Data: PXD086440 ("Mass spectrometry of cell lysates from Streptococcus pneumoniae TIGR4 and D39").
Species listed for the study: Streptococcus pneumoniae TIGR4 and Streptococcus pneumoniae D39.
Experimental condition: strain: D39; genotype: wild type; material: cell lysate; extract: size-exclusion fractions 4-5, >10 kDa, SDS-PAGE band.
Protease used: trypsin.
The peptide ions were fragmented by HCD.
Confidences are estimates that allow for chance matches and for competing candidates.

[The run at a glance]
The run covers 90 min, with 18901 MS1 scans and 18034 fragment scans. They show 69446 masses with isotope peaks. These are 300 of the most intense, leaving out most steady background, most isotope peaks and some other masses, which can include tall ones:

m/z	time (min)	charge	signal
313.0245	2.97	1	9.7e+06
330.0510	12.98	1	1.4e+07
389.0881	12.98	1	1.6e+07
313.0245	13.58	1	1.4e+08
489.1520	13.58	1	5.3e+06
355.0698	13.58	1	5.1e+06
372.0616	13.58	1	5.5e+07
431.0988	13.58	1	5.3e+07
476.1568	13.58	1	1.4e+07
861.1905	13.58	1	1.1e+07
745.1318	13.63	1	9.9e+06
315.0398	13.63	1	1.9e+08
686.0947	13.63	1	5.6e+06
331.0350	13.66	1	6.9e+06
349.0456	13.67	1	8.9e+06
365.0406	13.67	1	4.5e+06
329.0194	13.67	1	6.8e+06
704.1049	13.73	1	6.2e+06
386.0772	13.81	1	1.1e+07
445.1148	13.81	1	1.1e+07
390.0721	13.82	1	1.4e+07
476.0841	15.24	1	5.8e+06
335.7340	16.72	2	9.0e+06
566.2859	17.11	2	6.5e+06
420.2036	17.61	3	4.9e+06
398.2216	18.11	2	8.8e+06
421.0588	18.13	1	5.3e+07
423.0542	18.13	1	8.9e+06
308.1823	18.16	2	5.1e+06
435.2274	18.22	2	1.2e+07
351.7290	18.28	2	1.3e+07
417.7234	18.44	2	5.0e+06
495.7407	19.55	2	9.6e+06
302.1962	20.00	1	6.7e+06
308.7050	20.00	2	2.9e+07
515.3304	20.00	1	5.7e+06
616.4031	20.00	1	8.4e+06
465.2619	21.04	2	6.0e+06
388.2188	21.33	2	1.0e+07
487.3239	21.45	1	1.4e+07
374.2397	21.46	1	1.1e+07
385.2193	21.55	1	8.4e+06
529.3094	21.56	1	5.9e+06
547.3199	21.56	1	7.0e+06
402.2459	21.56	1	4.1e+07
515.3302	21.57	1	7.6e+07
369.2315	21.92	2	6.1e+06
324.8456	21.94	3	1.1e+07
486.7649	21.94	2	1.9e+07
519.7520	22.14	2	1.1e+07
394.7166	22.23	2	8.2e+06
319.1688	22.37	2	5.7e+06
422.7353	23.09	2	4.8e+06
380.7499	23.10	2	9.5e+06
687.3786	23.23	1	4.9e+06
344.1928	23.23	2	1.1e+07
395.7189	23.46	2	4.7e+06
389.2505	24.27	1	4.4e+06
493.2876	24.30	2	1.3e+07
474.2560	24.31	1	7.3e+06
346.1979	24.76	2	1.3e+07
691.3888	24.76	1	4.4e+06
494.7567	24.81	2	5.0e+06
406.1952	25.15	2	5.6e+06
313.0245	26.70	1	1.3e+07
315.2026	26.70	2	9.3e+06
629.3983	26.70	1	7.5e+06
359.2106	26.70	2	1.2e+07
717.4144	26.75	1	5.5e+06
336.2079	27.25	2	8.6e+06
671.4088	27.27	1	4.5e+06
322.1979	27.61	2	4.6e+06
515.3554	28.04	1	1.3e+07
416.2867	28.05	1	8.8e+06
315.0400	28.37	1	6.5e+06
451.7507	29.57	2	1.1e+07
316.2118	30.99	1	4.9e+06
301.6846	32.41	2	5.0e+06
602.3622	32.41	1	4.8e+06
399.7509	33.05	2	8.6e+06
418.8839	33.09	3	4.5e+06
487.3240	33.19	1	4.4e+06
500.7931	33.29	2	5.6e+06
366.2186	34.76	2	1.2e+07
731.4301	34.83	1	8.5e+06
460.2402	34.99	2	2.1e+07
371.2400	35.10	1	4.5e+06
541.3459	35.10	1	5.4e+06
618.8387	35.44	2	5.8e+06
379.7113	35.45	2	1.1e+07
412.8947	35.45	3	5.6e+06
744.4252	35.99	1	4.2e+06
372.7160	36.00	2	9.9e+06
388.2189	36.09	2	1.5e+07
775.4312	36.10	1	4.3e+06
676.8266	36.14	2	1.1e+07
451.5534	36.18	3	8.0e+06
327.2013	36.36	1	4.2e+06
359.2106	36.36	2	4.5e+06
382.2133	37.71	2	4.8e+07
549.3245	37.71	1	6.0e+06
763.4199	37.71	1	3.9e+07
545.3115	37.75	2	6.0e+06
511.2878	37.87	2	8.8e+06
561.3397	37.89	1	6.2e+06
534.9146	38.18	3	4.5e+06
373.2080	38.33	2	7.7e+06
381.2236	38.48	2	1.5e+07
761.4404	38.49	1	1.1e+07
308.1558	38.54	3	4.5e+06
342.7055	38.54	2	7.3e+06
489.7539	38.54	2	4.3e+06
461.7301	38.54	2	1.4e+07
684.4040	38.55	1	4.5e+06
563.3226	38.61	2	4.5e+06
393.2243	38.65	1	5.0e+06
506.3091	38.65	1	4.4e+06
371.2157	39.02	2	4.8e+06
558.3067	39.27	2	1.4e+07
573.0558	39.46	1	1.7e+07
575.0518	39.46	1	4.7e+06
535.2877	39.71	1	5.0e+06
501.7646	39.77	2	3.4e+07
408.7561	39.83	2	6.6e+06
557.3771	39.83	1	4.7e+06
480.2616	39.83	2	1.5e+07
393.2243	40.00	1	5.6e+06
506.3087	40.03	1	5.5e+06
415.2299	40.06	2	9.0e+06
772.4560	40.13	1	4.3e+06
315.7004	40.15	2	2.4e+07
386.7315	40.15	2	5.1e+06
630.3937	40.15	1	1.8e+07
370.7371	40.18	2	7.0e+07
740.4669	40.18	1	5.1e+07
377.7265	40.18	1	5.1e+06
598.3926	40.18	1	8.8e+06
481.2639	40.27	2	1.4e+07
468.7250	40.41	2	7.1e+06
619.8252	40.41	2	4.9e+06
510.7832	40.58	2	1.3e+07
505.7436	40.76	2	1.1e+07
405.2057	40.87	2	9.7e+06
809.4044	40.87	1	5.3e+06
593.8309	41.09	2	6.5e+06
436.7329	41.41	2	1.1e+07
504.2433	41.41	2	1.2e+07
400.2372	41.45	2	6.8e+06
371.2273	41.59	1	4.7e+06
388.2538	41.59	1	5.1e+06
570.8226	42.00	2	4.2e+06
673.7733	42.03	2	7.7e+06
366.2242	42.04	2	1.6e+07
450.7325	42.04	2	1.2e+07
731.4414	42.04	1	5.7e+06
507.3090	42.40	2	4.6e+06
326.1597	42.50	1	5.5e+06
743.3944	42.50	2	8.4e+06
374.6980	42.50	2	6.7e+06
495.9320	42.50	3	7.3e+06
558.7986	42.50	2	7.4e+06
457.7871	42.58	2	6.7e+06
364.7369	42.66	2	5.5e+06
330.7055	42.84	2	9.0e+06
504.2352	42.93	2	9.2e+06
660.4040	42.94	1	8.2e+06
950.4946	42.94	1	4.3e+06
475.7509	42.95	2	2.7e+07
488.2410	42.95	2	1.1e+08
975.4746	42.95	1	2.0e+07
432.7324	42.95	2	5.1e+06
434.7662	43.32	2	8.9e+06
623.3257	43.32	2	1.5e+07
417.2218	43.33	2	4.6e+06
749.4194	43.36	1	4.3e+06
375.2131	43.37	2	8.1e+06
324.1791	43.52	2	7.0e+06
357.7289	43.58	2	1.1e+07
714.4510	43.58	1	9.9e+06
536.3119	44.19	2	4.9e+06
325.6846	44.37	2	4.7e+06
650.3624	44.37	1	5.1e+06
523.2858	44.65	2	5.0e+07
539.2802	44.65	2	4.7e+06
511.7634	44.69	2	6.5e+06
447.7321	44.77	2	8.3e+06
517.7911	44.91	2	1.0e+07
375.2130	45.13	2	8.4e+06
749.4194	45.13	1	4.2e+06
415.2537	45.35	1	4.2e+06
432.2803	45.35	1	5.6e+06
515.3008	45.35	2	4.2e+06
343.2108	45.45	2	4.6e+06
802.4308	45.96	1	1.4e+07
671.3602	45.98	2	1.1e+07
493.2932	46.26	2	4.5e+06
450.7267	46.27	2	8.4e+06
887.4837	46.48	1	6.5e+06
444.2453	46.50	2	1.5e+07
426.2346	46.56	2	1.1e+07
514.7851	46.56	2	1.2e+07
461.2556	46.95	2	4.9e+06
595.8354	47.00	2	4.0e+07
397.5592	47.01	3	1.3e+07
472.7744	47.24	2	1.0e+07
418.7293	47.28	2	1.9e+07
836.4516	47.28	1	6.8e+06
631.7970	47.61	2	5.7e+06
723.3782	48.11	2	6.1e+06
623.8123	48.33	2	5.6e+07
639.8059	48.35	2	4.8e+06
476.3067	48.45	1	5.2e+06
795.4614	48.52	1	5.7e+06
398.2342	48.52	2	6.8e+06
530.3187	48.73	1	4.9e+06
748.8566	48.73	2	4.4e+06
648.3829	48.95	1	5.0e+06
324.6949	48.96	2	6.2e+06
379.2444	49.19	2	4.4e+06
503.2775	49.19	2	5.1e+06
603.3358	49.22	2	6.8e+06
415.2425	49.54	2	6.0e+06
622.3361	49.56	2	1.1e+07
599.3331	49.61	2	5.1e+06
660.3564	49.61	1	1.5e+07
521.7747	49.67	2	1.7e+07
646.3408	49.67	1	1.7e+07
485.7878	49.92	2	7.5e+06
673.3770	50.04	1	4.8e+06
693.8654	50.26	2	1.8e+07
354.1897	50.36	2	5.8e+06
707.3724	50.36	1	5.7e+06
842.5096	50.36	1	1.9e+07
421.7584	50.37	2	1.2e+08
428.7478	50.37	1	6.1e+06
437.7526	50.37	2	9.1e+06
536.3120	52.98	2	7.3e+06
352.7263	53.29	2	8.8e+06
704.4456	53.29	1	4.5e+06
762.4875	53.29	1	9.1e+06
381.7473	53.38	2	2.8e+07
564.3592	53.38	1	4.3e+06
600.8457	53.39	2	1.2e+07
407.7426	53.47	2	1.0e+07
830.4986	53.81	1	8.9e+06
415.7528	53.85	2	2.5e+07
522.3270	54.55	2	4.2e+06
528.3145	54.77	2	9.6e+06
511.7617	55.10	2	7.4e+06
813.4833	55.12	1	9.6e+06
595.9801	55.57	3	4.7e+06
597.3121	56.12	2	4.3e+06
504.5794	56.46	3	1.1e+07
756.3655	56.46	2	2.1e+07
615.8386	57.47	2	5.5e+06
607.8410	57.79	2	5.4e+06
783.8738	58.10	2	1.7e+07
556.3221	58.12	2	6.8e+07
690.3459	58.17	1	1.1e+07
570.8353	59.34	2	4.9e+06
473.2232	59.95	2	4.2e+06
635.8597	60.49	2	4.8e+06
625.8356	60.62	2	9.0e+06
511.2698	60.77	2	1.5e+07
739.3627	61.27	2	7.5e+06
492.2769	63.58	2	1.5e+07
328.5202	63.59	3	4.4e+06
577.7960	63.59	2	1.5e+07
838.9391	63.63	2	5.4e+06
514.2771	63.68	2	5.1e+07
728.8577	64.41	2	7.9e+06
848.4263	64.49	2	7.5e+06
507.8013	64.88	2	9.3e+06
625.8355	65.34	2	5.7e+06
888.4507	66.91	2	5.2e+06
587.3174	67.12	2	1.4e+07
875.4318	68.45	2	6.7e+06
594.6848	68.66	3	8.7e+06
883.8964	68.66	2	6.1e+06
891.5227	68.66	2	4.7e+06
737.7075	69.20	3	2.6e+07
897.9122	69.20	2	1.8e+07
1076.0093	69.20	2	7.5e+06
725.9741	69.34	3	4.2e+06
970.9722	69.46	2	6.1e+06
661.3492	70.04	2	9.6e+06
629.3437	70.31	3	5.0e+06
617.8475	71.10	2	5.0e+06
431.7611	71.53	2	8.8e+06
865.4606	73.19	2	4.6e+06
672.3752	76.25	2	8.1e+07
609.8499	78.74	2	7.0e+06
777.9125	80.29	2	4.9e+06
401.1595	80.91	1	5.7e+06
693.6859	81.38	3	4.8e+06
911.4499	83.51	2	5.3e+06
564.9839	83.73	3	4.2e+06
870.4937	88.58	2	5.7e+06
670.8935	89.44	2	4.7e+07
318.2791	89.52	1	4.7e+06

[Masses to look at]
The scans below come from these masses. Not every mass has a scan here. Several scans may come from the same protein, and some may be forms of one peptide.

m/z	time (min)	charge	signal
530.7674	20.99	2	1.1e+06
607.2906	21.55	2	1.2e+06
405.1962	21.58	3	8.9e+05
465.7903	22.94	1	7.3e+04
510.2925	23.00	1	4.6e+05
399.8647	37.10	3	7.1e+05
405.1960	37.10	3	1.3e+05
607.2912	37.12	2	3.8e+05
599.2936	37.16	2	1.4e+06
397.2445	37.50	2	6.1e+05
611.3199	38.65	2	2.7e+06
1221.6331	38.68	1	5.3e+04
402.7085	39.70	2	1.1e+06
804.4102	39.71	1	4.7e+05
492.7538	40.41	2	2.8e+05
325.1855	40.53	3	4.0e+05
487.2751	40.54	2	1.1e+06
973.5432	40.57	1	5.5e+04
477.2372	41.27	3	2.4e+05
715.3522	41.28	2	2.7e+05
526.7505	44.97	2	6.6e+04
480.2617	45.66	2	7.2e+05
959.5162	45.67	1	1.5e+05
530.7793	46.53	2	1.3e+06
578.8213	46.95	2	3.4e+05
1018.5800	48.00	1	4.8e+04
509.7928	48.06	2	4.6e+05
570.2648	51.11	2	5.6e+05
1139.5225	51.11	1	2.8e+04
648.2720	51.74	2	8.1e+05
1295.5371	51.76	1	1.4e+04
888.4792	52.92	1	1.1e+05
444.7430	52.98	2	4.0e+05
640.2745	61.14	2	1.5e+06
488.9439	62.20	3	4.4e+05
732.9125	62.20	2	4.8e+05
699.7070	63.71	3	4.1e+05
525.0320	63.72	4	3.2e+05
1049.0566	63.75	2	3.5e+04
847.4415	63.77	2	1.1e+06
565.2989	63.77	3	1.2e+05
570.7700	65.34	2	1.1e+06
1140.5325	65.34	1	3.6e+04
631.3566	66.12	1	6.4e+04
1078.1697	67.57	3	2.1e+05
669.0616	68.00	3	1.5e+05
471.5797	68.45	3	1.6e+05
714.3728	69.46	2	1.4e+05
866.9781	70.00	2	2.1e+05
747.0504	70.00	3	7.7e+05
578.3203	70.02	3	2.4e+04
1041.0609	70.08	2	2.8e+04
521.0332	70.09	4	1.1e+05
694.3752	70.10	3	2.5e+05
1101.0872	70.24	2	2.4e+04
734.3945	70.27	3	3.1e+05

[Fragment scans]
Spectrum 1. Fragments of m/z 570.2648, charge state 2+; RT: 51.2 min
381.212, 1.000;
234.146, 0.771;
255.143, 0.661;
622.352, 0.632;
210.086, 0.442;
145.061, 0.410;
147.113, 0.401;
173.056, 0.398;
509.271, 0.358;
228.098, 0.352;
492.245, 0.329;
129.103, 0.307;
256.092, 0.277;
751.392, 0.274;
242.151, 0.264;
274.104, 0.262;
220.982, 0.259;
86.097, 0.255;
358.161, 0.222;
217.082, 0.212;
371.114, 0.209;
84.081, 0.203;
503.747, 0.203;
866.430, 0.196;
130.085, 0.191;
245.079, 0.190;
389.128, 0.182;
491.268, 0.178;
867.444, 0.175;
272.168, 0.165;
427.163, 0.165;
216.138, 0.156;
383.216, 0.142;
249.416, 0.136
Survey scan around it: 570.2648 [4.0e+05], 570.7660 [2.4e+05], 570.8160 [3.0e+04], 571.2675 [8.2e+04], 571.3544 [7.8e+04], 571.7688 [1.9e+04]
Labelled peaks: 147.113 y1+, 234.146 y2+, 381.212 y3+, 509.271 y4+, 622.352 y5+, 751.392 y6+, 866.430 y7+, 173.056 b2+, 274.104 b3+, 389.128 b4+, 129.103 y1-H2O+, 130.085 y1-NH3+, 216.138 y2-H2O+, 491.268 y4-H2O+, 492.245 y4-NH3+, 503.747 y9-H2O++, 256.092 b3-H2O+, 371.114 b4-H2O+, 145.061 a2+, 217.082 int. TD, 242.151 int. LQ, 245.079 int. DE, 358.161 int. DEL, 84.081 immonium K-NH3, 86.097 immonium L/I
Peptide matches:
#1 N(deam)GTDELQFSK 99%

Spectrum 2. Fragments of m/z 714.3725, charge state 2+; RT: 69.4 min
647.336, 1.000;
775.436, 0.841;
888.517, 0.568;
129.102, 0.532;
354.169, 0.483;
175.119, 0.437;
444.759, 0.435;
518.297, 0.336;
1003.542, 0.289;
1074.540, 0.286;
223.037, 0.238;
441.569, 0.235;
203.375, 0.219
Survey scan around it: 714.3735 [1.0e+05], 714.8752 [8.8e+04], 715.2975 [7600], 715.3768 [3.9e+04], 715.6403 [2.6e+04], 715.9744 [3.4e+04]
Labelled peaks: 175.119 y1+, 518.297 y4+, 647.336 y5+, 775.436 y6+, 888.517 y7+, 444.759 y7++, 1003.542 y8+, 354.169 b3+
Peptide matches:
#1 (pyro)-QEIADLKEELTR 99%

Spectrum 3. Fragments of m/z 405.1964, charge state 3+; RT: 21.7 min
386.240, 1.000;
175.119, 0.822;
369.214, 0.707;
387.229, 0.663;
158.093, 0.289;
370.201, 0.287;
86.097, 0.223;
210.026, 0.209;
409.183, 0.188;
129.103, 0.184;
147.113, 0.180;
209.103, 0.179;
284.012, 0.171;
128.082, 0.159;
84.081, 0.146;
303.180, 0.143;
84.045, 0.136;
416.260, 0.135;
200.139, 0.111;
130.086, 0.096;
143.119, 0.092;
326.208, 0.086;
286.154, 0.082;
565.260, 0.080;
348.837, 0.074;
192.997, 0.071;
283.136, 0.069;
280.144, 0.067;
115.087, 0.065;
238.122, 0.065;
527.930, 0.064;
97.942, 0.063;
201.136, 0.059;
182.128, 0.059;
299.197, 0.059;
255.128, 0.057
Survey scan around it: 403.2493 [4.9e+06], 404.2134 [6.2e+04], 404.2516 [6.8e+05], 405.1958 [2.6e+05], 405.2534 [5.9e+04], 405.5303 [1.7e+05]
Labelled peaks: 175.119 y1+, 303.180 y2+, 416.260 y3+, 209.103 b2+, 280.144 b3+, 409.183 b4+, 158.093 y1-NH3+, 286.154 y2-NH3+, 84.045 immonium E-H2O, 86.097 immonium L/I
Peptide matches:
#1 AHAEM(ox)QNIQR 99%

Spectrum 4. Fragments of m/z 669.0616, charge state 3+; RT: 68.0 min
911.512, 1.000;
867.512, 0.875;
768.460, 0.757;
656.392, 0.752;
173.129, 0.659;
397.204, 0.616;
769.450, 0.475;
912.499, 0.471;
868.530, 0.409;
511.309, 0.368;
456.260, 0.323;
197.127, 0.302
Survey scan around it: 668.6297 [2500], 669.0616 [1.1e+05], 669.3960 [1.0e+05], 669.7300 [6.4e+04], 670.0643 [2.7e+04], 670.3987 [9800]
Labelled peaks: 656.392 y6+, 911.512 y9+, 456.260 y9++, 768.460 b8+, 173.129 a2+, 197.127 int. PV
Peptide matches:
#1 SLGVKPSVVINPGTPVEAIK 60%

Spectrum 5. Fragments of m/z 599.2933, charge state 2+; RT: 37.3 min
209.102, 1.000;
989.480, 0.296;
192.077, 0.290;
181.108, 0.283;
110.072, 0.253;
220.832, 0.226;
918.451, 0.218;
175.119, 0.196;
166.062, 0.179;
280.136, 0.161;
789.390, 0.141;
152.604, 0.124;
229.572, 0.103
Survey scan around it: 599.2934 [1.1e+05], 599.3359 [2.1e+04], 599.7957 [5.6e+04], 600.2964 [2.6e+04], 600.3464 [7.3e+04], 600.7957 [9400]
Relative to scan 3, this peptide measures about 16.00 Da lighter. Recurring here: scan 3's b2+, b3+ and y1+.
Labelled peaks: 175.119 y1+, 789.390 y6+, 918.451 y7+, 989.480 y8+, 209.102 b2+, 280.136 b3+, 181.108 a2+, 110.072 immonium H
Peptide matches:
#1 AHAEMQNIQR 90%

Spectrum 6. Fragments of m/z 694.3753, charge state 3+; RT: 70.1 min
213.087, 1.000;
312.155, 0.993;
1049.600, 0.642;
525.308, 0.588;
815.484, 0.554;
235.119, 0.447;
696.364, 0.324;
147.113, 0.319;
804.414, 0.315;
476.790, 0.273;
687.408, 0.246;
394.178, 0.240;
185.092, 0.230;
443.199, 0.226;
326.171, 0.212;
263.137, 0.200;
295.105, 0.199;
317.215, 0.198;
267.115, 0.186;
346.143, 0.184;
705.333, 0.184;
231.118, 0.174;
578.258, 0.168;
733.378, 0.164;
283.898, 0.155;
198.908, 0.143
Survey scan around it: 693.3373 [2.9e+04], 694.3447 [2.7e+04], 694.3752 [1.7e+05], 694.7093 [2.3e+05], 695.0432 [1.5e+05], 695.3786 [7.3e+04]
Labelled peaks: 147.113 y1+, 317.215 y3+, 687.408 y6+, 815.484 y7+, 476.790 y8++, 1049.600 y9+, 525.308 y9++, 326.171 b3+, 312.155 int. PDV, 346.143 int. DVM, 394.178 int. VMY, 443.199 int. PDVM
Peptide matches:
#1 IPDVMYVVDPHKEQIAVK 90%

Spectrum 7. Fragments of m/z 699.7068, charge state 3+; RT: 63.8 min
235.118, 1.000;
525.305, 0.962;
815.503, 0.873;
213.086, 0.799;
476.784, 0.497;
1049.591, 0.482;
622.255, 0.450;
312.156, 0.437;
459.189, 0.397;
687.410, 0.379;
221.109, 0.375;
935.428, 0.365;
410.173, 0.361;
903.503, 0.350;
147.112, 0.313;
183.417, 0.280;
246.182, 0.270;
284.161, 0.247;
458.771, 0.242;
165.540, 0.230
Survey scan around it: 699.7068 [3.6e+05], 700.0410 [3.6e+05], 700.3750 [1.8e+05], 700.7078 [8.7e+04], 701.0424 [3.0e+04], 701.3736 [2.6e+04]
Against scan 6, the neutral mass is about 15.99 Da heavier. The peaks in common include that scan's y1+, y6+, y8++, y9+ and y9++.
Labelled peaks: 147.112 y1+, 246.182 y2+, 687.410 y6+, 815.503 y7+, 476.784 y8++, 1049.591 y9+, 525.305 y9++, 213.086 int. PD, 235.118 int. PH, 312.156 int. PDV, 410.173 int. VM(ox)Y, 459.189 int. PDVM(ox), 622.255 int. PDVM(ox)Y
Peptide matches:
#1 IPDVM(ox)YVVDPHKEQIAVK 90%

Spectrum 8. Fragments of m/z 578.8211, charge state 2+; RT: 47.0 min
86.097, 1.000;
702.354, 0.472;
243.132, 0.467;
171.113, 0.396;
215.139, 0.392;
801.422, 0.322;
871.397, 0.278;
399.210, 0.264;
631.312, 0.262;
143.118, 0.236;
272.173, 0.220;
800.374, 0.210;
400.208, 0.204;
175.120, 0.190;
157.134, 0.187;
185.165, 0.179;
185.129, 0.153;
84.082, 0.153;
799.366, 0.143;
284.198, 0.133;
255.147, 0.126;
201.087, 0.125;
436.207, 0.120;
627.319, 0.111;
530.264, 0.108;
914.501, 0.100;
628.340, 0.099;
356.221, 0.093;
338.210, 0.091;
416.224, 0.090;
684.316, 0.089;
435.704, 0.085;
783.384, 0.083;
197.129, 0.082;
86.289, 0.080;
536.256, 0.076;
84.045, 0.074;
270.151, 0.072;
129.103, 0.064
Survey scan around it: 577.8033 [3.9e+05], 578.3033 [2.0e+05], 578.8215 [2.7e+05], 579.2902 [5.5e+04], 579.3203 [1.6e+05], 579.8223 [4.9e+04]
Labelled peaks: 175.120 y1+, 272.173 y2+, 416.224 y4+, 530.264 y5+, 631.312 y6+, 702.354 y7+, 801.422 y8+, 914.501 y9+, 243.132 b2+, 356.221 b3+, 255.147 y2-NH3+, 338.210 b3-H2O+, 215.139 a2+, 143.118 int. VA-CO, 171.113 int. VA, 284.198 int. IVA, 84.045 immonium E-H2O, 86.097 immonium L/I
Peptide matches:
#1 EIIVATNGSPR 99%

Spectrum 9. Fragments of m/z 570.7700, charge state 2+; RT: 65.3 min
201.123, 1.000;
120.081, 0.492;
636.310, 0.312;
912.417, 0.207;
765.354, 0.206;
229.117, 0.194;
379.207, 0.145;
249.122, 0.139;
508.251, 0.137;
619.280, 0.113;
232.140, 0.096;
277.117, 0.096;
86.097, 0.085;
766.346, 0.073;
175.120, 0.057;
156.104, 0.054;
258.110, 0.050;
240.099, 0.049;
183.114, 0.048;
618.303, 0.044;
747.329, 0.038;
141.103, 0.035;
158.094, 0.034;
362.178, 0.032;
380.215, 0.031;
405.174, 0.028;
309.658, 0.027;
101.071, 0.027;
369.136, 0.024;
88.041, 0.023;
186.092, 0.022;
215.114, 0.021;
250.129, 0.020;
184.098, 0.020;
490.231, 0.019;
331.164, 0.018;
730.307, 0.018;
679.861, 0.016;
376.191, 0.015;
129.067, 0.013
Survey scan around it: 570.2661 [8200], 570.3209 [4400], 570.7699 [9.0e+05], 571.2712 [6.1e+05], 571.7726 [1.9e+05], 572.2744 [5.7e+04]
Labelled peaks: 175.120 y1+, 232.140 y2+, 379.207 y3+, 508.251 y4+, 636.310 y5+, 765.354 y6+, 912.417 y7+, 229.117 b2+, 376.191 b3+, 158.094 y1-NH3+, 215.114 y2-NH3+, 362.178 y3-NH3+, 618.303 y5-H2O+, 619.280 y5-NH3+, 309.658 y5-H2O++, 747.329 y6-H2O+, 88.041 a1+, 201.123 a2+, 240.099 int. EQ-H2O, 249.122 int. FE-CO, 258.110 int. EQ, 277.117 int. FE, 405.174 int. FEQ, 86.097 immonium L/I, 101.071 immonium Q, 120.081 immonium F
Peptide matches:
#1 DIFEQEFGR 99%

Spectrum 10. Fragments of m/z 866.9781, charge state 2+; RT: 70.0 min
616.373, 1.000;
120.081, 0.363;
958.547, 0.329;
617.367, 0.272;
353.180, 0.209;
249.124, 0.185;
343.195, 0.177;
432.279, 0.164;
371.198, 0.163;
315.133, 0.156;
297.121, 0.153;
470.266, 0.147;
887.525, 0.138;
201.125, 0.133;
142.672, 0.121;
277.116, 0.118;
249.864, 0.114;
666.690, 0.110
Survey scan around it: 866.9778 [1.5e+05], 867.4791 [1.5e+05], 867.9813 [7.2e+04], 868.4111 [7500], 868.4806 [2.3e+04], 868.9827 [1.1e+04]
Labelled peaks: 432.279 y4+, 616.373 y6+, 887.525 y9+, 958.547 y10+, 201.125 b2+, 249.124 int. TF, 297.121 int. EGQ-H2O, 315.133 int. EGQ, 371.198 int. VPSS, 470.266 int. PSSVV, 120.081 immonium F
Peptide matches:
#1 VTFEGQLATAVPSSVVK 90%

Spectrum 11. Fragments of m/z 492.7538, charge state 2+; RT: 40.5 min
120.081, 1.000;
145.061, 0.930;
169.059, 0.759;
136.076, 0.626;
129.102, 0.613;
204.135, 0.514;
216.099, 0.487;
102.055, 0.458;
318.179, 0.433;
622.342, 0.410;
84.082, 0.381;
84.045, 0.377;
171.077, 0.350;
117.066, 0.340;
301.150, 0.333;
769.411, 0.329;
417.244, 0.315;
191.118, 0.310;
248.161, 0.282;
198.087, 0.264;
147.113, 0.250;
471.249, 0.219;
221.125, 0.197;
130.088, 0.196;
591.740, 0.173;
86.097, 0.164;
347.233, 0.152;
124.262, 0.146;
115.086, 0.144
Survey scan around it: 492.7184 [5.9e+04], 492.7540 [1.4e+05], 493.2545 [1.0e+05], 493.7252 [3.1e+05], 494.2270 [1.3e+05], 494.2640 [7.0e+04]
Labelled peaks: 147.113 y1+, 248.161 y2+, 347.233 y3+, 622.342 y6+, 769.411 y7+, 145.061 b2+, 216.099 b3+, 129.102 y1-H2O+, 130.088 y1-NH3+, 198.087 b3-H2O+, 117.066 a2+, 84.082 immonium K-NH3, 120.081 immonium F
Peptide matches:
#1 SGAFSSTVTK 99%

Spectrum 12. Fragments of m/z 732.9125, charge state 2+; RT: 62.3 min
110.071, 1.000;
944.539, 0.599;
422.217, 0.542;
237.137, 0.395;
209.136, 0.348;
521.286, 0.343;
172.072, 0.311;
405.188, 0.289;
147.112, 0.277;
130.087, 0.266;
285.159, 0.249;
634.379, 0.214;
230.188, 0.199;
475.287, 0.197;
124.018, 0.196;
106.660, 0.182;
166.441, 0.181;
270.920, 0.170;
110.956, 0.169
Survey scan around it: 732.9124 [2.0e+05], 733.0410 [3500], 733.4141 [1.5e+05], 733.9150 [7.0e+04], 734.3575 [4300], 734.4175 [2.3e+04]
Labelled peaks: 147.112 y1+, 475.287 y4+, 944.539 y8+, 172.072 b2+, 285.159 b3+, 422.217 b4+, 521.286 b5+, 634.379 b6+, 130.087 y1-NH3+, 405.188 b4-NH3+, 237.137 int. HV, 110.071 immonium H
Peptide matches:
#1 NGIHVIDLQQTVK 99%

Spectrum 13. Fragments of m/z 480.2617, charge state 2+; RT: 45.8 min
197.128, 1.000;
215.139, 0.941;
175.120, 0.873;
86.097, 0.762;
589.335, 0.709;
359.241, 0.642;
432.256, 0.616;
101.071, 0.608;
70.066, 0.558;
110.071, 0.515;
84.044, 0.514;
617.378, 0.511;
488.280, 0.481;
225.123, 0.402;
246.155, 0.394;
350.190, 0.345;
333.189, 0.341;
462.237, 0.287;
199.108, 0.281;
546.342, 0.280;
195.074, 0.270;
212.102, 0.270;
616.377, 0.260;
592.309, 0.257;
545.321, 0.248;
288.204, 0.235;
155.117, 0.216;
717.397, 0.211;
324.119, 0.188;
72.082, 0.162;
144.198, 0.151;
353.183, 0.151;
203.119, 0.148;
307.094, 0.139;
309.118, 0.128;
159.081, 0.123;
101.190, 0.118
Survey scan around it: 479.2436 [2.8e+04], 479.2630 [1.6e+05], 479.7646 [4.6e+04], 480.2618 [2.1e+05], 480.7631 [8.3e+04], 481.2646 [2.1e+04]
Labelled peaks: 175.120 y1+, 246.155 y2+, 359.241 y3+, 488.280 y4+, 589.335 y5+, 717.397 y6+, 350.190 y6-H2O++, 225.123 b2-H2O+, 353.183 b3-H2O+, 215.139 a2+, 84.044 immonium E-H2O, 86.097 immonium L/I, 101.071 immonium Q
Peptide matches:
#1 ELQTELAR 99%

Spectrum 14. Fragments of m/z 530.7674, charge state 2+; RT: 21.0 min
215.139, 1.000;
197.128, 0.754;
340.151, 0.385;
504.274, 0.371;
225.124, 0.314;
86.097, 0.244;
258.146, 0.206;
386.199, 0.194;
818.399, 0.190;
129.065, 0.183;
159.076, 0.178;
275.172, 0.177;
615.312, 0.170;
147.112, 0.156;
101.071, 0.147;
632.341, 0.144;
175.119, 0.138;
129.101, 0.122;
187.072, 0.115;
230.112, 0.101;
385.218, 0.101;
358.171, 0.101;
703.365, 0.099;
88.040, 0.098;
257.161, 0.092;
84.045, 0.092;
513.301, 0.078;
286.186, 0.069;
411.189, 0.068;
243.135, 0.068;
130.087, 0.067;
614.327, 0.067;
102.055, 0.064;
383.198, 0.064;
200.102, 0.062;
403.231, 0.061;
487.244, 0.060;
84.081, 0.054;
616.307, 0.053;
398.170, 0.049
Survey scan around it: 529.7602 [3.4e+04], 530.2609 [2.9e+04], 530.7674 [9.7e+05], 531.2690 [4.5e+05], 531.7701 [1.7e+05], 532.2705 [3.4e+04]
Labelled peaks: 147.112 y1+, 275.172 y2+, 403.231 y3+, 504.274 y4+, 632.341 y5+, 703.365 y6+, 818.399 y7+, 243.135 b2+, 129.101 y1-H2O+, 130.087 y1-NH3+, 257.161 y2-H2O+, 258.146 y2-NH3+, 385.218 y3-H2O+, 386.199 y3-NH3+, 487.244 y4-NH3+, 614.327 y5-H2O+, 615.312 y5-NH3+, 225.124 b2-H2O+, 340.151 b3-H2O+, 411.189 b4-H2O+, 102.055 a1+, 215.139 a2+, 159.076 int. DA-CO, 187.072 int. DA, 200.102 int. AQ, 230.112 int. QT, 358.171 int. QTQ, 84.045 immonium E-H2O, 84.081 immonium K-NH3, 86.097 immonium L/I, 88.040 immonium D, 101.071 immonium Q
Peptide matches:
#1 EIDAQTQQK 99%

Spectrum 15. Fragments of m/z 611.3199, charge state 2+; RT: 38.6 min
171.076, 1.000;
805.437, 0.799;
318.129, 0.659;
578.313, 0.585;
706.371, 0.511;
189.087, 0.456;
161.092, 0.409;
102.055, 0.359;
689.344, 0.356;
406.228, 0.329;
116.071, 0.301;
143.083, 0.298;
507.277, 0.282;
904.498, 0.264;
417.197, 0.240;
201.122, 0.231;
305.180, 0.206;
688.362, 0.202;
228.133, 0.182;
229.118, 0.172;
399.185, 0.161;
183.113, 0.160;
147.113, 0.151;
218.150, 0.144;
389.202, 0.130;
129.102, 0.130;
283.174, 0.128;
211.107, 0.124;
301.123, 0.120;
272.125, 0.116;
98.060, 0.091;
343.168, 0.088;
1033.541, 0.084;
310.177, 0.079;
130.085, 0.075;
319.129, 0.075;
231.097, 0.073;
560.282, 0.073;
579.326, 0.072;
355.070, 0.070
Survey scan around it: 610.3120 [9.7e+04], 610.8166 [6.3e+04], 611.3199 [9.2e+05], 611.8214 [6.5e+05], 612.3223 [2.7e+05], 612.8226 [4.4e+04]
Labelled peaks: 147.113 y1+, 218.150 y2+, 305.180 y3+, 406.228 y4+, 507.277 y5+, 578.313 y6+, 706.371 y7+, 805.437 y8+, 904.498 y9+, 1033.541 y10+, 189.087 b2+, 318.129 b3+, 417.197 b4+, 129.102 y1-H2O+, 130.085 y1-NH3+, 201.122 y2-NH3+, 389.202 y4-NH3+, 688.362 y7-H2O+, 689.344 y7-NH3+, 171.076 b2-H2O+, 399.185 b4-H2O+, 161.092 a2+, 211.107 int. EV-H2O, 228.133 int. VQ, 229.118 int. EV, 231.097 int. TE, 102.055 immonium E
Peptide matches:
#1 STEVVQATTSAK 99%

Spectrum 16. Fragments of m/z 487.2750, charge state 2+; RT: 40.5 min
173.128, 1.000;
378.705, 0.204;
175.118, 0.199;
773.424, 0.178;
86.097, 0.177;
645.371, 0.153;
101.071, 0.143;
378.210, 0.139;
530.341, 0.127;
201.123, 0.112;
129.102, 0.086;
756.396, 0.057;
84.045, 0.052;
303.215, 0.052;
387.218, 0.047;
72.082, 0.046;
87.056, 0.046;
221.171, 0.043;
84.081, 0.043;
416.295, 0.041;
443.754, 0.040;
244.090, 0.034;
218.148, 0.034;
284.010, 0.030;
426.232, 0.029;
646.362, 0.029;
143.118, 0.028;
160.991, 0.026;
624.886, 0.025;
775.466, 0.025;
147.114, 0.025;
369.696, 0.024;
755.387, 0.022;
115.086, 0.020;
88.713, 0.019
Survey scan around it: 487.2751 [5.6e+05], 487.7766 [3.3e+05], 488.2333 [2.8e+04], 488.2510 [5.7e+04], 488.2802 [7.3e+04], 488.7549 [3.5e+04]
Labelled peaks: 175.118 y1+, 303.215 y2+, 416.295 y3+, 530.341 y4+, 645.371 y5+, 773.424 y6+, 387.218 y6++, 443.754 y7++, 201.123 b2+, 756.396 y6-NH3+, 378.210 y6-H2O++, 378.705 y6-NH3++, 173.128 a2+, 244.090 int. QD, 84.045 immonium Q-NH3, 84.081 immonium K-NH3, 86.097 immonium L/I, 87.056 immonium N, 101.071 immonium Q
Peptide matches:
#1 SLQDNLKR 99%

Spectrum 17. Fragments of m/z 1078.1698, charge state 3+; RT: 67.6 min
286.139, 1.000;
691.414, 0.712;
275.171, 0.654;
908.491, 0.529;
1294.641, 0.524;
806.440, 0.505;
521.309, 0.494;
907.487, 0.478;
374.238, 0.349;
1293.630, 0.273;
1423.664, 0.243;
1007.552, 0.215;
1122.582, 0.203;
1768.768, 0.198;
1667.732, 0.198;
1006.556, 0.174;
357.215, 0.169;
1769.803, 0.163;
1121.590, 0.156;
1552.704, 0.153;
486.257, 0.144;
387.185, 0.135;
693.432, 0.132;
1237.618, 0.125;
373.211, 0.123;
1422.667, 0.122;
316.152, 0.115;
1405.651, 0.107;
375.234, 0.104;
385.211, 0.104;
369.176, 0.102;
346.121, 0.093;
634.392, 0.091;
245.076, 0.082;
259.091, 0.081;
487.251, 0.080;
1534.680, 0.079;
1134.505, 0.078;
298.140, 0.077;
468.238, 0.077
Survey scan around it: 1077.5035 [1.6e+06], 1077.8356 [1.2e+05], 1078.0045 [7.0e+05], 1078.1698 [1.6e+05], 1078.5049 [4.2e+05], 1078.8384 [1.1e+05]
Labelled peaks: no assignments
Peptide matches: unassigned

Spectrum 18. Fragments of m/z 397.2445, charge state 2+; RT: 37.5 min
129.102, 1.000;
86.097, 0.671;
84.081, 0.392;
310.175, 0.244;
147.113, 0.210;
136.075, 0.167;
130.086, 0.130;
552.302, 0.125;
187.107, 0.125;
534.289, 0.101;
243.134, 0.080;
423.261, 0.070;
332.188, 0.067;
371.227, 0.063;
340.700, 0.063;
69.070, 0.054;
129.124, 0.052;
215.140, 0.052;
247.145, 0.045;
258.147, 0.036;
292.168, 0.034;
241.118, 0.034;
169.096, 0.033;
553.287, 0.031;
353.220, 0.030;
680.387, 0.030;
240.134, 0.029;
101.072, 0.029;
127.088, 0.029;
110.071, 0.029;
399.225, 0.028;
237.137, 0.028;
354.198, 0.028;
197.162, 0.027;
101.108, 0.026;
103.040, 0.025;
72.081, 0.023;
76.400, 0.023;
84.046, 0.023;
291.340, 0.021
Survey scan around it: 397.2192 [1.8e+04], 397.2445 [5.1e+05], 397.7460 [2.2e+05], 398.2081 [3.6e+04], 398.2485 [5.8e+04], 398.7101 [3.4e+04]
Labelled peaks: 147.113 y1+, 310.175 y2+, 423.261 y3+, 680.387 y6+, 340.700 y6++, 371.227 b4+, 129.102 y1-H2O+, 130.086 y1-NH3+, 332.188 y6-NH3++, 353.220 b4-H2O+, 84.081 immonium K-NH3, 86.097 immonium L/I, 101.108 immonium K, 136.075 immonium Y
Peptide matches:
#1 ILSGLYK 50%

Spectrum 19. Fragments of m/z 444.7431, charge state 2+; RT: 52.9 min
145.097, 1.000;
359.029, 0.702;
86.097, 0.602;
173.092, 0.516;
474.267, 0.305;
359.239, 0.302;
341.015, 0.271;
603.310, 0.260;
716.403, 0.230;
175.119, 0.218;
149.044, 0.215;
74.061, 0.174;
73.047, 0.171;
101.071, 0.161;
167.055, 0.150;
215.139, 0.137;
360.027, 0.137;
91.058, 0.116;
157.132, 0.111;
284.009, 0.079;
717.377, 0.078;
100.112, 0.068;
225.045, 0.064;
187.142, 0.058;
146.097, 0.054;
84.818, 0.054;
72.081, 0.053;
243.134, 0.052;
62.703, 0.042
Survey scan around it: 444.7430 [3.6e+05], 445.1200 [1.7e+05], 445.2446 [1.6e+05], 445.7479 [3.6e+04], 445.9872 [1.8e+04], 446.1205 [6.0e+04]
Labelled peaks: 175.119 y1+, 359.239 y3+, 474.267 y4+, 603.310 y5+, 173.092 b2+, 74.061 a1+, 145.097 a2+, 215.139 int. LE-CO, 243.134 int. LE, 86.097 immonium L/I
Peptide matches:
#1 TALEDALR 99%

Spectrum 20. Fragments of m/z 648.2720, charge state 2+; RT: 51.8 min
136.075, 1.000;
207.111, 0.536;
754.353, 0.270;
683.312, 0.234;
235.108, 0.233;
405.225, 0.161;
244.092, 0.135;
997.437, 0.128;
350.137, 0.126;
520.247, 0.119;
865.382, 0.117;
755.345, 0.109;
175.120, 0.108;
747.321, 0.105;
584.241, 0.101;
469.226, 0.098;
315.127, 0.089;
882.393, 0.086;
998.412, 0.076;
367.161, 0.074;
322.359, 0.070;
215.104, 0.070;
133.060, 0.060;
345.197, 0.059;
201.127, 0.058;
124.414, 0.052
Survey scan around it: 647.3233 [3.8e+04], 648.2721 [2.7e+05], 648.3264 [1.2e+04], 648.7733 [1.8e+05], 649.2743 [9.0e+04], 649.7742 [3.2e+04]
Labelled peaks: 175.120 y1+, 469.226 y3+, 584.241 y4+, 747.321 y5+, 235.108 b2+, 350.137 b3+, 405.225 y3-CH4SO+, 754.353 y6-CH4SO+, 997.437 y8-CH4SO+, 207.111 a2+, 244.092 int. DQ, 136.075 immonium Y
Peptide matches:
#1 YADQAYDFM(ox)R 99%

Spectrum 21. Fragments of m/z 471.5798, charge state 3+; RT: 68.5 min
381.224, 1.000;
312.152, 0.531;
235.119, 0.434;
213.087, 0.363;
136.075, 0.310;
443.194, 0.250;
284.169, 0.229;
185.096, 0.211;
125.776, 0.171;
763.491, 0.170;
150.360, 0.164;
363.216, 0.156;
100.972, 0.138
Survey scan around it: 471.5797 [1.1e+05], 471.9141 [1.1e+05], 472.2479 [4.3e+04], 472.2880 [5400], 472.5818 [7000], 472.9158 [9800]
Labelled peaks: 284.169 y2+, 381.224 y3+, 363.216 y3-H2O+, 443.194 int. PDVM, 136.075 immonium Y
Peptide matches:
#1 IPDVMYVVDPHK 60%

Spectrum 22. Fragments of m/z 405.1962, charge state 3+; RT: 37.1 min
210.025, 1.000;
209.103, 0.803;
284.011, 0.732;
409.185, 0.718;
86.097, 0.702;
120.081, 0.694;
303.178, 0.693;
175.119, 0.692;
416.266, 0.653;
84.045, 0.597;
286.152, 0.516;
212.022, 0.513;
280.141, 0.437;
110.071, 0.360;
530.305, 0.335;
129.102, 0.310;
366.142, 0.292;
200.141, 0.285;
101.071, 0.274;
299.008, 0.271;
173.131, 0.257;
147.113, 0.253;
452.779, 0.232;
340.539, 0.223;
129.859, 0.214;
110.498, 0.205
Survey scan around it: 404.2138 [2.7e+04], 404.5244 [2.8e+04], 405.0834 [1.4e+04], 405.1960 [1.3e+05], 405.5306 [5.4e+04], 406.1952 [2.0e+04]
Same precursor as scan 3, but 15 min later. Recurring here: scan 3's b2+, b3+, b4+, y1+, y2+ and y3+.
Labelled peaks: 175.119 y1+, 303.178 y2+, 416.266 y3+, 530.305 y4+, 209.103 b2+, 280.141 b3+, 409.185 b4+, 286.152 y2-NH3+, 84.045 immonium E-H2O, 86.097 immonium L/I, 101.071 immonium Q, 110.071 immonium H
Peptide matches:
#1 AHAEM(ox)QNIQR 99%

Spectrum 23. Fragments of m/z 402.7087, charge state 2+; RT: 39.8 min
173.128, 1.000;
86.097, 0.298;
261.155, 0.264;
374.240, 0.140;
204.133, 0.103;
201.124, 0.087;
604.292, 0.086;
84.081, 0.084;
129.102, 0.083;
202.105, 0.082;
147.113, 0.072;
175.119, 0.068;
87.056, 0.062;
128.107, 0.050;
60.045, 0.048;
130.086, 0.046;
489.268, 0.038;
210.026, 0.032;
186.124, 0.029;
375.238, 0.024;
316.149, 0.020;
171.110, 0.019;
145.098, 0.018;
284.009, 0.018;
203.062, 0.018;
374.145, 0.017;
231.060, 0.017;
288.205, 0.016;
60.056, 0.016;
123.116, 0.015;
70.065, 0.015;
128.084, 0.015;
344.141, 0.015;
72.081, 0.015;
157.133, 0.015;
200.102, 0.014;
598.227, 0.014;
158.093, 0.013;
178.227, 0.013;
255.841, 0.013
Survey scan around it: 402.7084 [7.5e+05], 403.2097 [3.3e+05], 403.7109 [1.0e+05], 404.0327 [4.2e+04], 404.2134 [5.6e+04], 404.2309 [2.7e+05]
Labelled peaks: 147.113 y1+, 204.133 y2+, 261.155 y3+, 374.240 y4+, 489.268 y5+, 604.292 y6+, 201.124 b2+, 316.149 b3+, 129.102 y1-H2O+, 130.086 y1-NH3+, 186.124 y2-H2O+, 60.045 a1+, 173.128 a2+, 231.060 int. DD, 84.081 immonium K-NH3, 86.097 immonium L/I
Peptide matches:
#1 SLDDIGGK 99%

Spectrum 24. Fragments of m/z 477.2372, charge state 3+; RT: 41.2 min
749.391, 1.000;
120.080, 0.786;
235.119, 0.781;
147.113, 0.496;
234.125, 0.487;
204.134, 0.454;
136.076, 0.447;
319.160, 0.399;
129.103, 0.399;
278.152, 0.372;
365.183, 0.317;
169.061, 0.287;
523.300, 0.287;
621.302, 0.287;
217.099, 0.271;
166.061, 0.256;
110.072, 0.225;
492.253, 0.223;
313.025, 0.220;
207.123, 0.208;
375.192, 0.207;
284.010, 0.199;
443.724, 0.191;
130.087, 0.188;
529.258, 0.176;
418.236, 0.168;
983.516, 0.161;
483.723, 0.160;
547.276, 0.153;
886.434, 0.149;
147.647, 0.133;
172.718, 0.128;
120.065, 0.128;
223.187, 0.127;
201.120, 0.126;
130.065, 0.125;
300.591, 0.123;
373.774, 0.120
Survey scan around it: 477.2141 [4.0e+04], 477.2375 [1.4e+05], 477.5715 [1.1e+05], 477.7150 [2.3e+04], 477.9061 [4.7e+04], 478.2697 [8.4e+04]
Labelled peaks: 147.113 y1+, 523.300 y4+, 749.391 y6+, 443.724 y7++, 983.516 y8+, 492.253 y8++, 129.103 y1-H2O+, 130.087 y1-NH3+, 547.276 y9-H2O++, 234.125 a2+, 207.123 int. PH-CO, 235.119 int. PH, 110.072 immonium H, 120.080 immonium F, 136.076 immonium Y
Peptide matches:
#1 NFGQPHPEGYRK 90%

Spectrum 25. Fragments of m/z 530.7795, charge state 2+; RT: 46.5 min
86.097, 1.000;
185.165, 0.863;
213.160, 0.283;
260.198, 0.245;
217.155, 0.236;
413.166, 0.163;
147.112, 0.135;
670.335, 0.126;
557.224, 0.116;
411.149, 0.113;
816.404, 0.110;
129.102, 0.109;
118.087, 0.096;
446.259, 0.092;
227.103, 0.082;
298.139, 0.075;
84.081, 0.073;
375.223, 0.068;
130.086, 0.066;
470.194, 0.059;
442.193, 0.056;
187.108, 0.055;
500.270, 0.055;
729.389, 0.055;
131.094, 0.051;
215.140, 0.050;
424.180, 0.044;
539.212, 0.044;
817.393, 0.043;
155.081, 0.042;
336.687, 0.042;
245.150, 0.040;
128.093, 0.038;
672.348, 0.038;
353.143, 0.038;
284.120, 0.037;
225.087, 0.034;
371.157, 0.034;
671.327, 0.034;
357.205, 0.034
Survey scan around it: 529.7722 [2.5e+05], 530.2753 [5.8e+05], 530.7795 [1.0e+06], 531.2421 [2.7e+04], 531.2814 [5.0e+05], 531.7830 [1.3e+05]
Labelled peaks: no assignments
Peptide matches: no confident match

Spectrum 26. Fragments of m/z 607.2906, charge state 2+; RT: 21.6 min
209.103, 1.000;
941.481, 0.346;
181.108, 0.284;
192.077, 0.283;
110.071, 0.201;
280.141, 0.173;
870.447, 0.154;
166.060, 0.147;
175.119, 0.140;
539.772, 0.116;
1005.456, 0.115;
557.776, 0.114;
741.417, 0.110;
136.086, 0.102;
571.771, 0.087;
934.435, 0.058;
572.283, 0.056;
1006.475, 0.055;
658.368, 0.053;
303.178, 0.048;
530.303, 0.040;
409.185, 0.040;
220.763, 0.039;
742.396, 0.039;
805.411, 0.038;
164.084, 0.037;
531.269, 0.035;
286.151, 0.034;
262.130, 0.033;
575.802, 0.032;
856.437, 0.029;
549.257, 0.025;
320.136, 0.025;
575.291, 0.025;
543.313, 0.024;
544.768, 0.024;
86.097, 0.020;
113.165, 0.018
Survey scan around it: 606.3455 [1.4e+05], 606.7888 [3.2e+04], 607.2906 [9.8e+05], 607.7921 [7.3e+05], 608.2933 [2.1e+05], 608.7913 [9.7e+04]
Same neutral mass as scan 22, at another charge, but 16 min earlier. Recurring here: scan 22's b2+, b3+, b4+, y1+, y2+ and y4+.
Labelled peaks: 175.119 y1+, 303.178 y2+, 530.303 y4+, 658.368 y5+, 805.411 y6+, 934.435 y7+, 571.771 y9++, 209.103 b2+, 280.141 b3+, 409.185 b4+, 286.151 y2-NH3+, 870.447 y7-CH4SO+, 941.481 y8-CH4SO+, 539.772 y9-CH4SO++, 262.130 b3-H2O+, 181.108 a2+, 575.291 prec-CH4SO++, 86.097 immonium L/I, 110.071 immonium H
Peptide matches:
#1 AHAEM(ox)QNIQR 99%

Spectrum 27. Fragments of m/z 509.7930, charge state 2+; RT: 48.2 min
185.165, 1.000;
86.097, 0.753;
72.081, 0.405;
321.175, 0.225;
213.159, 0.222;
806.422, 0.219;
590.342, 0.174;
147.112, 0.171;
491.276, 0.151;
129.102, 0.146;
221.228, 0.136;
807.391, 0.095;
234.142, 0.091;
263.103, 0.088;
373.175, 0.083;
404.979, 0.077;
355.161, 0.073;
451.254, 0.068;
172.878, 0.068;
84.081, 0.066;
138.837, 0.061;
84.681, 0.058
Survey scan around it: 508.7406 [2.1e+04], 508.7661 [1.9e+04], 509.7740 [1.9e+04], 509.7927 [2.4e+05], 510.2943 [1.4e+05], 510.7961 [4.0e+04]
Labelled peaks: 147.112 y1+, 234.142 y2+, 321.175 y3+, 491.276 y5+, 590.342 y6+, 806.422 y8+, 213.159 b2+, 129.102 y1-H2O+, 451.254 y9-H2O++, 185.165 a2+, 72.081 immonium V, 84.081 immonium K-NH3, 86.097 immonium L/I
Peptide matches:
#1 VISEVGLSSK 99%

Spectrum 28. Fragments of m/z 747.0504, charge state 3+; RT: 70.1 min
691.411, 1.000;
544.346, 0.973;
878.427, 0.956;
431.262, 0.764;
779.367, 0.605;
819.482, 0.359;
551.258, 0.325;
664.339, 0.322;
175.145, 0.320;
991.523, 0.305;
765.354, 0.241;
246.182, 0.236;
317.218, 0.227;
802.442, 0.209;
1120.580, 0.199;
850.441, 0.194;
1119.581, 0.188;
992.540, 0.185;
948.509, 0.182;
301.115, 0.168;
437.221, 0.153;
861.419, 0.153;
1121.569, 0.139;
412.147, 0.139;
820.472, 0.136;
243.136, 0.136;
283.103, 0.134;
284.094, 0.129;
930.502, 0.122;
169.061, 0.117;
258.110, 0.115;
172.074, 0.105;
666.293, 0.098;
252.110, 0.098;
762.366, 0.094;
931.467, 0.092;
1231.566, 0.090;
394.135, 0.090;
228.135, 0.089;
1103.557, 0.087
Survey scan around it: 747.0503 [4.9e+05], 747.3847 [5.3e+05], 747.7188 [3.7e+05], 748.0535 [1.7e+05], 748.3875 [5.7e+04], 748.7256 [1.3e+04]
Labelled peaks: no assignments
Peptide matches: no confident match

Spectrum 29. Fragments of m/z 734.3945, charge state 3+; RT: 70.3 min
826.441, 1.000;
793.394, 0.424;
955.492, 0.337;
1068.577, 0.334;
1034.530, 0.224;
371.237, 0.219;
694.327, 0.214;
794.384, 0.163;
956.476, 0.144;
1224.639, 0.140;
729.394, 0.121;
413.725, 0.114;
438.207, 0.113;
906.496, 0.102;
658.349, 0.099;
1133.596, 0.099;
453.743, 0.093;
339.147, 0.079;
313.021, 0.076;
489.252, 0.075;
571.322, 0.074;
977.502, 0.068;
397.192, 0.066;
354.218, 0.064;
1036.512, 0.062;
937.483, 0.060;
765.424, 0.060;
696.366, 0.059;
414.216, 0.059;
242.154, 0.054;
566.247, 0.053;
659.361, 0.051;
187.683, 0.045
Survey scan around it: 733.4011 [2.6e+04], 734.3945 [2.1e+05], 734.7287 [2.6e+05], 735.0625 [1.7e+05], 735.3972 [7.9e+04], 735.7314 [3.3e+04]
Labelled peaks: 371.237 y3+, 571.322 y5+, 658.349 y6+, 729.394 y7+, 826.441 y8+, 413.725 y8++, 955.492 y9+, 1068.577 y10+, 1224.639 y12+, 339.147 b3+, 438.207 b4+, 694.327 b8+, 793.394 b9+, 906.496 b10+, 453.743 b10++, 977.502 b11+, 1034.530 b12+, 1133.596 b13+, 354.218 y3-NH3+, 937.483 y9-H2O+
Peptide matches:
#1 NSHVGAGAVLAGVIEPASAEPVR 99%

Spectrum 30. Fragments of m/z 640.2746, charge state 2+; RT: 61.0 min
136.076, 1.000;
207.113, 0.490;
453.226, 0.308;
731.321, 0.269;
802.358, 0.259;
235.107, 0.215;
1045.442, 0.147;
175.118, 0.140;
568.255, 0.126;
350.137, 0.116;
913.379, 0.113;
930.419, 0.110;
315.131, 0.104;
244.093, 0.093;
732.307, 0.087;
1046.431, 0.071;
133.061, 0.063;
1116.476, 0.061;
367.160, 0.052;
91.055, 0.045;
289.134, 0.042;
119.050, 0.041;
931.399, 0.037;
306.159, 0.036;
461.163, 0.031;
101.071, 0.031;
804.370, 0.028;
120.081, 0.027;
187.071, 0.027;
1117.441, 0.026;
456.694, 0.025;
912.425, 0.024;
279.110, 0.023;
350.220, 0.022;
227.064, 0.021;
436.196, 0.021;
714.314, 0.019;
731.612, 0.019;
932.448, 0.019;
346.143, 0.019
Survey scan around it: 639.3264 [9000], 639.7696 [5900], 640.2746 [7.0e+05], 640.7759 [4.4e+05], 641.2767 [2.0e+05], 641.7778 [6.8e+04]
Against scan 20, this peptide measures about 15.99 Da lighter. Recurring here: that scan's b2+, b3+ and y1+. Moved by the same mass: that scan's y3+ to 453.226, y4+ to 568.255, y5+ to 731.321.
Labelled peaks: 175.118 y1+, 306.159 y2+, 453.226 y3+, 568.255 y4+, 731.321 y5+, 802.358 y6+, 930.419 y7+, 1045.442 y8+, 1116.476 y9+, 235.107 b2+, 350.137 b3+, 289.134 y2-NH3+, 436.196 y3-NH3+, 913.379 y7-NH3+, 461.163 b4-NH3+, 207.113 a2+, 187.071 int. AD, 244.093 int. DQ, 315.131 int. ADQ, 101.071 immonium Q, 120.081 immonium F, 136.076 immonium Y
Peptide matches:
#1 YADQAYDFMR 99%

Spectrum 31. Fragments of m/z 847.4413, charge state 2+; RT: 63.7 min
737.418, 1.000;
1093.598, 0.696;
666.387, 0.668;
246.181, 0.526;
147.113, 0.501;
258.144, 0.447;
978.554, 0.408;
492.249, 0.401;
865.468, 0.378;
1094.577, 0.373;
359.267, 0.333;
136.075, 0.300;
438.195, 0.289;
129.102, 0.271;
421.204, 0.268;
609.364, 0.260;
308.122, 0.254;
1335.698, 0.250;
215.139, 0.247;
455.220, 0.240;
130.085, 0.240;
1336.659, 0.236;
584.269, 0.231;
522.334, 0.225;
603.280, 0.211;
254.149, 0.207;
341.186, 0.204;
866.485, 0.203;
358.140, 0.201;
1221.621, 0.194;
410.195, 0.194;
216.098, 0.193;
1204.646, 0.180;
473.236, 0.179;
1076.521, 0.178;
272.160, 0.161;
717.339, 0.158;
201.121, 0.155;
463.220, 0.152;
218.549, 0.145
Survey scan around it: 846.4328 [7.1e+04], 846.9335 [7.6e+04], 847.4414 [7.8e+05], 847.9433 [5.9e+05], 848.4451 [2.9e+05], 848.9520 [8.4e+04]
Labelled peaks: 147.113 y1+, 246.181 y2+, 359.267 y3+, 522.334 y4+, 609.364 y5+, 666.387 y6+, 737.418 y7+, 865.468 y8+, 978.554 y9+, 1093.598 y10+, 1335.698 y12+, 258.144 b3+, 473.236 b5+, 129.102 y1-H2O+, 130.085 y1-NH3+, 341.186 b4-H2O+, 455.220 b5-H2O+, 584.269 b6-NH3+, 215.139 int. LT, 216.098 int. TN, 254.149 int. GLT-H2O, 272.160 int. GLT, 308.122 int. GSY, 136.075 immonium Y
Peptide matches:
#1 SGLTNQDLQAGSYLVK 99%

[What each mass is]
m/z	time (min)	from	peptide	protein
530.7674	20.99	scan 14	EIDAQTQQK	dapH
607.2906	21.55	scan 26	AHAEM(ox)QNIQR	grpE
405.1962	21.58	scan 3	AHAEM(ox)QNIQR	grpE
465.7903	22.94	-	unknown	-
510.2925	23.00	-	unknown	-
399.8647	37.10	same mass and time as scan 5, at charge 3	AHAEMQNIQR	grpE
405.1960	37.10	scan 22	AHAEM(ox)QNIQR	grpE
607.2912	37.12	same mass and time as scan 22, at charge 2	AHAEM(ox)QNIQR	grpE
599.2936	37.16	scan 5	AHAEMQNIQR	grpE
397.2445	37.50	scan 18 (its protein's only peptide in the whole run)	ILSGLYK (only a guess)	ATP-binding cassette domain-containing protein (A0AAW9W2C9), if the peptide is right (rests on one peptide)
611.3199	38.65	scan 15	STEVVQATTSAK	ABC transporter, substrate-binding protein (A0A0H2ZR50)
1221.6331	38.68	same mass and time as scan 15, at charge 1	STEVVQATTSAK	ABC transporter, substrate-binding protein (A0A0H2ZR50)
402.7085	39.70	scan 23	SLDDIGGK	ABC transporter, substrate-binding protein (A0A0H2ZR50)
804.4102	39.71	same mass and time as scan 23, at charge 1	SLDDIGGK	ABC transporter, substrate-binding protein (A0A0H2ZR50)
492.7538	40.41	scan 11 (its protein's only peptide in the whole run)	SGAFSSTVTK	Helicase (A0A0H2ZMK3) (rests on one peptide)
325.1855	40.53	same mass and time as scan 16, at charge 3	SLQDNLKR	accA
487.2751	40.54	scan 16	SLQDNLKR	accA
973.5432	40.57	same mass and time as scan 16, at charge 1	SLQDNLKR	accA
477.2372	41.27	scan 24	NFGQPHPEGYRK	accA
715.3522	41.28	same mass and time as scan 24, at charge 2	NFGQPHPEGYRK	accA
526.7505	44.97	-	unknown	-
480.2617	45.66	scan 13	ELQTELAR	accA
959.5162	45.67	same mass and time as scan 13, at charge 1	ELQTELAR	accA
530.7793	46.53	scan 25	unknown	-
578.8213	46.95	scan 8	EIIVATNGSPR	ABC transporter, substrate-binding protein (A0A0H2ZR50)
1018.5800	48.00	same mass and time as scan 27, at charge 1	VISEVGLSSK	accA
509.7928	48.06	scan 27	VISEVGLSSK	accA
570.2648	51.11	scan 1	N(deam)GTDELQFSK	accB
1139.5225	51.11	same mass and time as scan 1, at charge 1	N(deam)GTDELQFSK	accB
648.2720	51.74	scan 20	YADQAYDFM(ox)R	rpsB
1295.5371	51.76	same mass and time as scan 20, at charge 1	YADQAYDFM(ox)R	rpsB
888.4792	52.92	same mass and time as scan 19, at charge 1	TALEDALR	dapH
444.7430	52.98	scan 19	TALEDALR	dapH
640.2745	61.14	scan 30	YADQAYDFMR	rpsB
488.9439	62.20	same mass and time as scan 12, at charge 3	NGIHVIDLQQTVK	rpsB
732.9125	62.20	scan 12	NGIHVIDLQQTVK	rpsB
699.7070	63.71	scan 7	IPDVM(ox)YVVDPHKEQIAVK	rpsB
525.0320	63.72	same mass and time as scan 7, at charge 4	IPDVM(ox)YVVDPHKEQIAVK	rpsB
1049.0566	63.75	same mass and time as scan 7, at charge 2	IPDVM(ox)YVVDPHKEQIAVK	rpsB
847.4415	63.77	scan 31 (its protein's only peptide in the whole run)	SGLTNQDLQAGSYLVK	a variant or close relative of cpsC (rests on one peptide)
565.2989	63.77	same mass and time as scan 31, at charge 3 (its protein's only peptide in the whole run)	SGLTNQDLQAGSYLVK	a variant or close relative of cpsC (rests on one peptide)
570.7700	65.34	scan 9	DIFEQEFGR	gpsB
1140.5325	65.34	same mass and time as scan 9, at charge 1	DIFEQEFGR	gpsB
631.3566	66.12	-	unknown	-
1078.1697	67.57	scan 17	unknown	-
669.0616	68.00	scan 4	SLGVKPSVVINPGTPVEAIK (uncertain)	rpe, if the peptide is right
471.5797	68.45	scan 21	IPDVMYVVDPHK (uncertain)	rpsB, if the peptide is right
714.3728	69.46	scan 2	(pyro)-QEIADLKEELTR	gpsB
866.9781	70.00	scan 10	VTFEGQLATAVPSSVVK	dapH
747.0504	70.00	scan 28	unknown	-
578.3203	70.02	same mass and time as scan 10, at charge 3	VTFEGQLATAVPSSVVK	dapH
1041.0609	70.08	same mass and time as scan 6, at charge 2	IPDVMYVVDPHKEQIAVK	rpsB
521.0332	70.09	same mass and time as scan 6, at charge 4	IPDVMYVVDPHKEQIAVK	rpsB
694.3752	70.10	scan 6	IPDVMYVVDPHKEQIAVK	rpsB
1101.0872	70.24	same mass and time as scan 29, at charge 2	NSHVGAGAVLAGVIEPASAEPVR	dapH
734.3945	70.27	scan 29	NSHVGAGAVLAGVIEPASAEPVR	dapH

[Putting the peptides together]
- Scans 2 and 9: 2 peptides of Cell cycle protein GpsB (gpsB, Q04M95). These scans cover residues 10-18 and 51-62 of its 109 residues.
- Scans 6, 7, 12, 20 and 30: 3 peptides of Small ribosomal subunit protein uS2 (rpsB, Q04HW3). These scans cover residues 36-58 and 157-174 of its 259 residues. Scan 21 may belong here too.
- Scans 8, 15 and 23: 3 peptides of ABC transporter, substrate-binding protein (SPD_0150, A0A0H2ZR50). These scans cover residues 39-49 and 139-158 of its 276 residues.
- Scans 10, 14, 19 and 29: 4 peptides of 2,3,4,5-tetrahydropyridine-2,6-dicarboxylate N-acetyltransferase (dapH, Q04I77). These scans cover residues 26-42, 141-163 and 214-230 of its 232 residues.
- Scans 13, 16, 24 and 27: 4 peptides of Acetyl-coenzyme A carboxylase carboxyl transferase subunit alpha (accA, Q04M48). These scans cover residues 66-85, 210-219 and 228-235 of its 255 residues.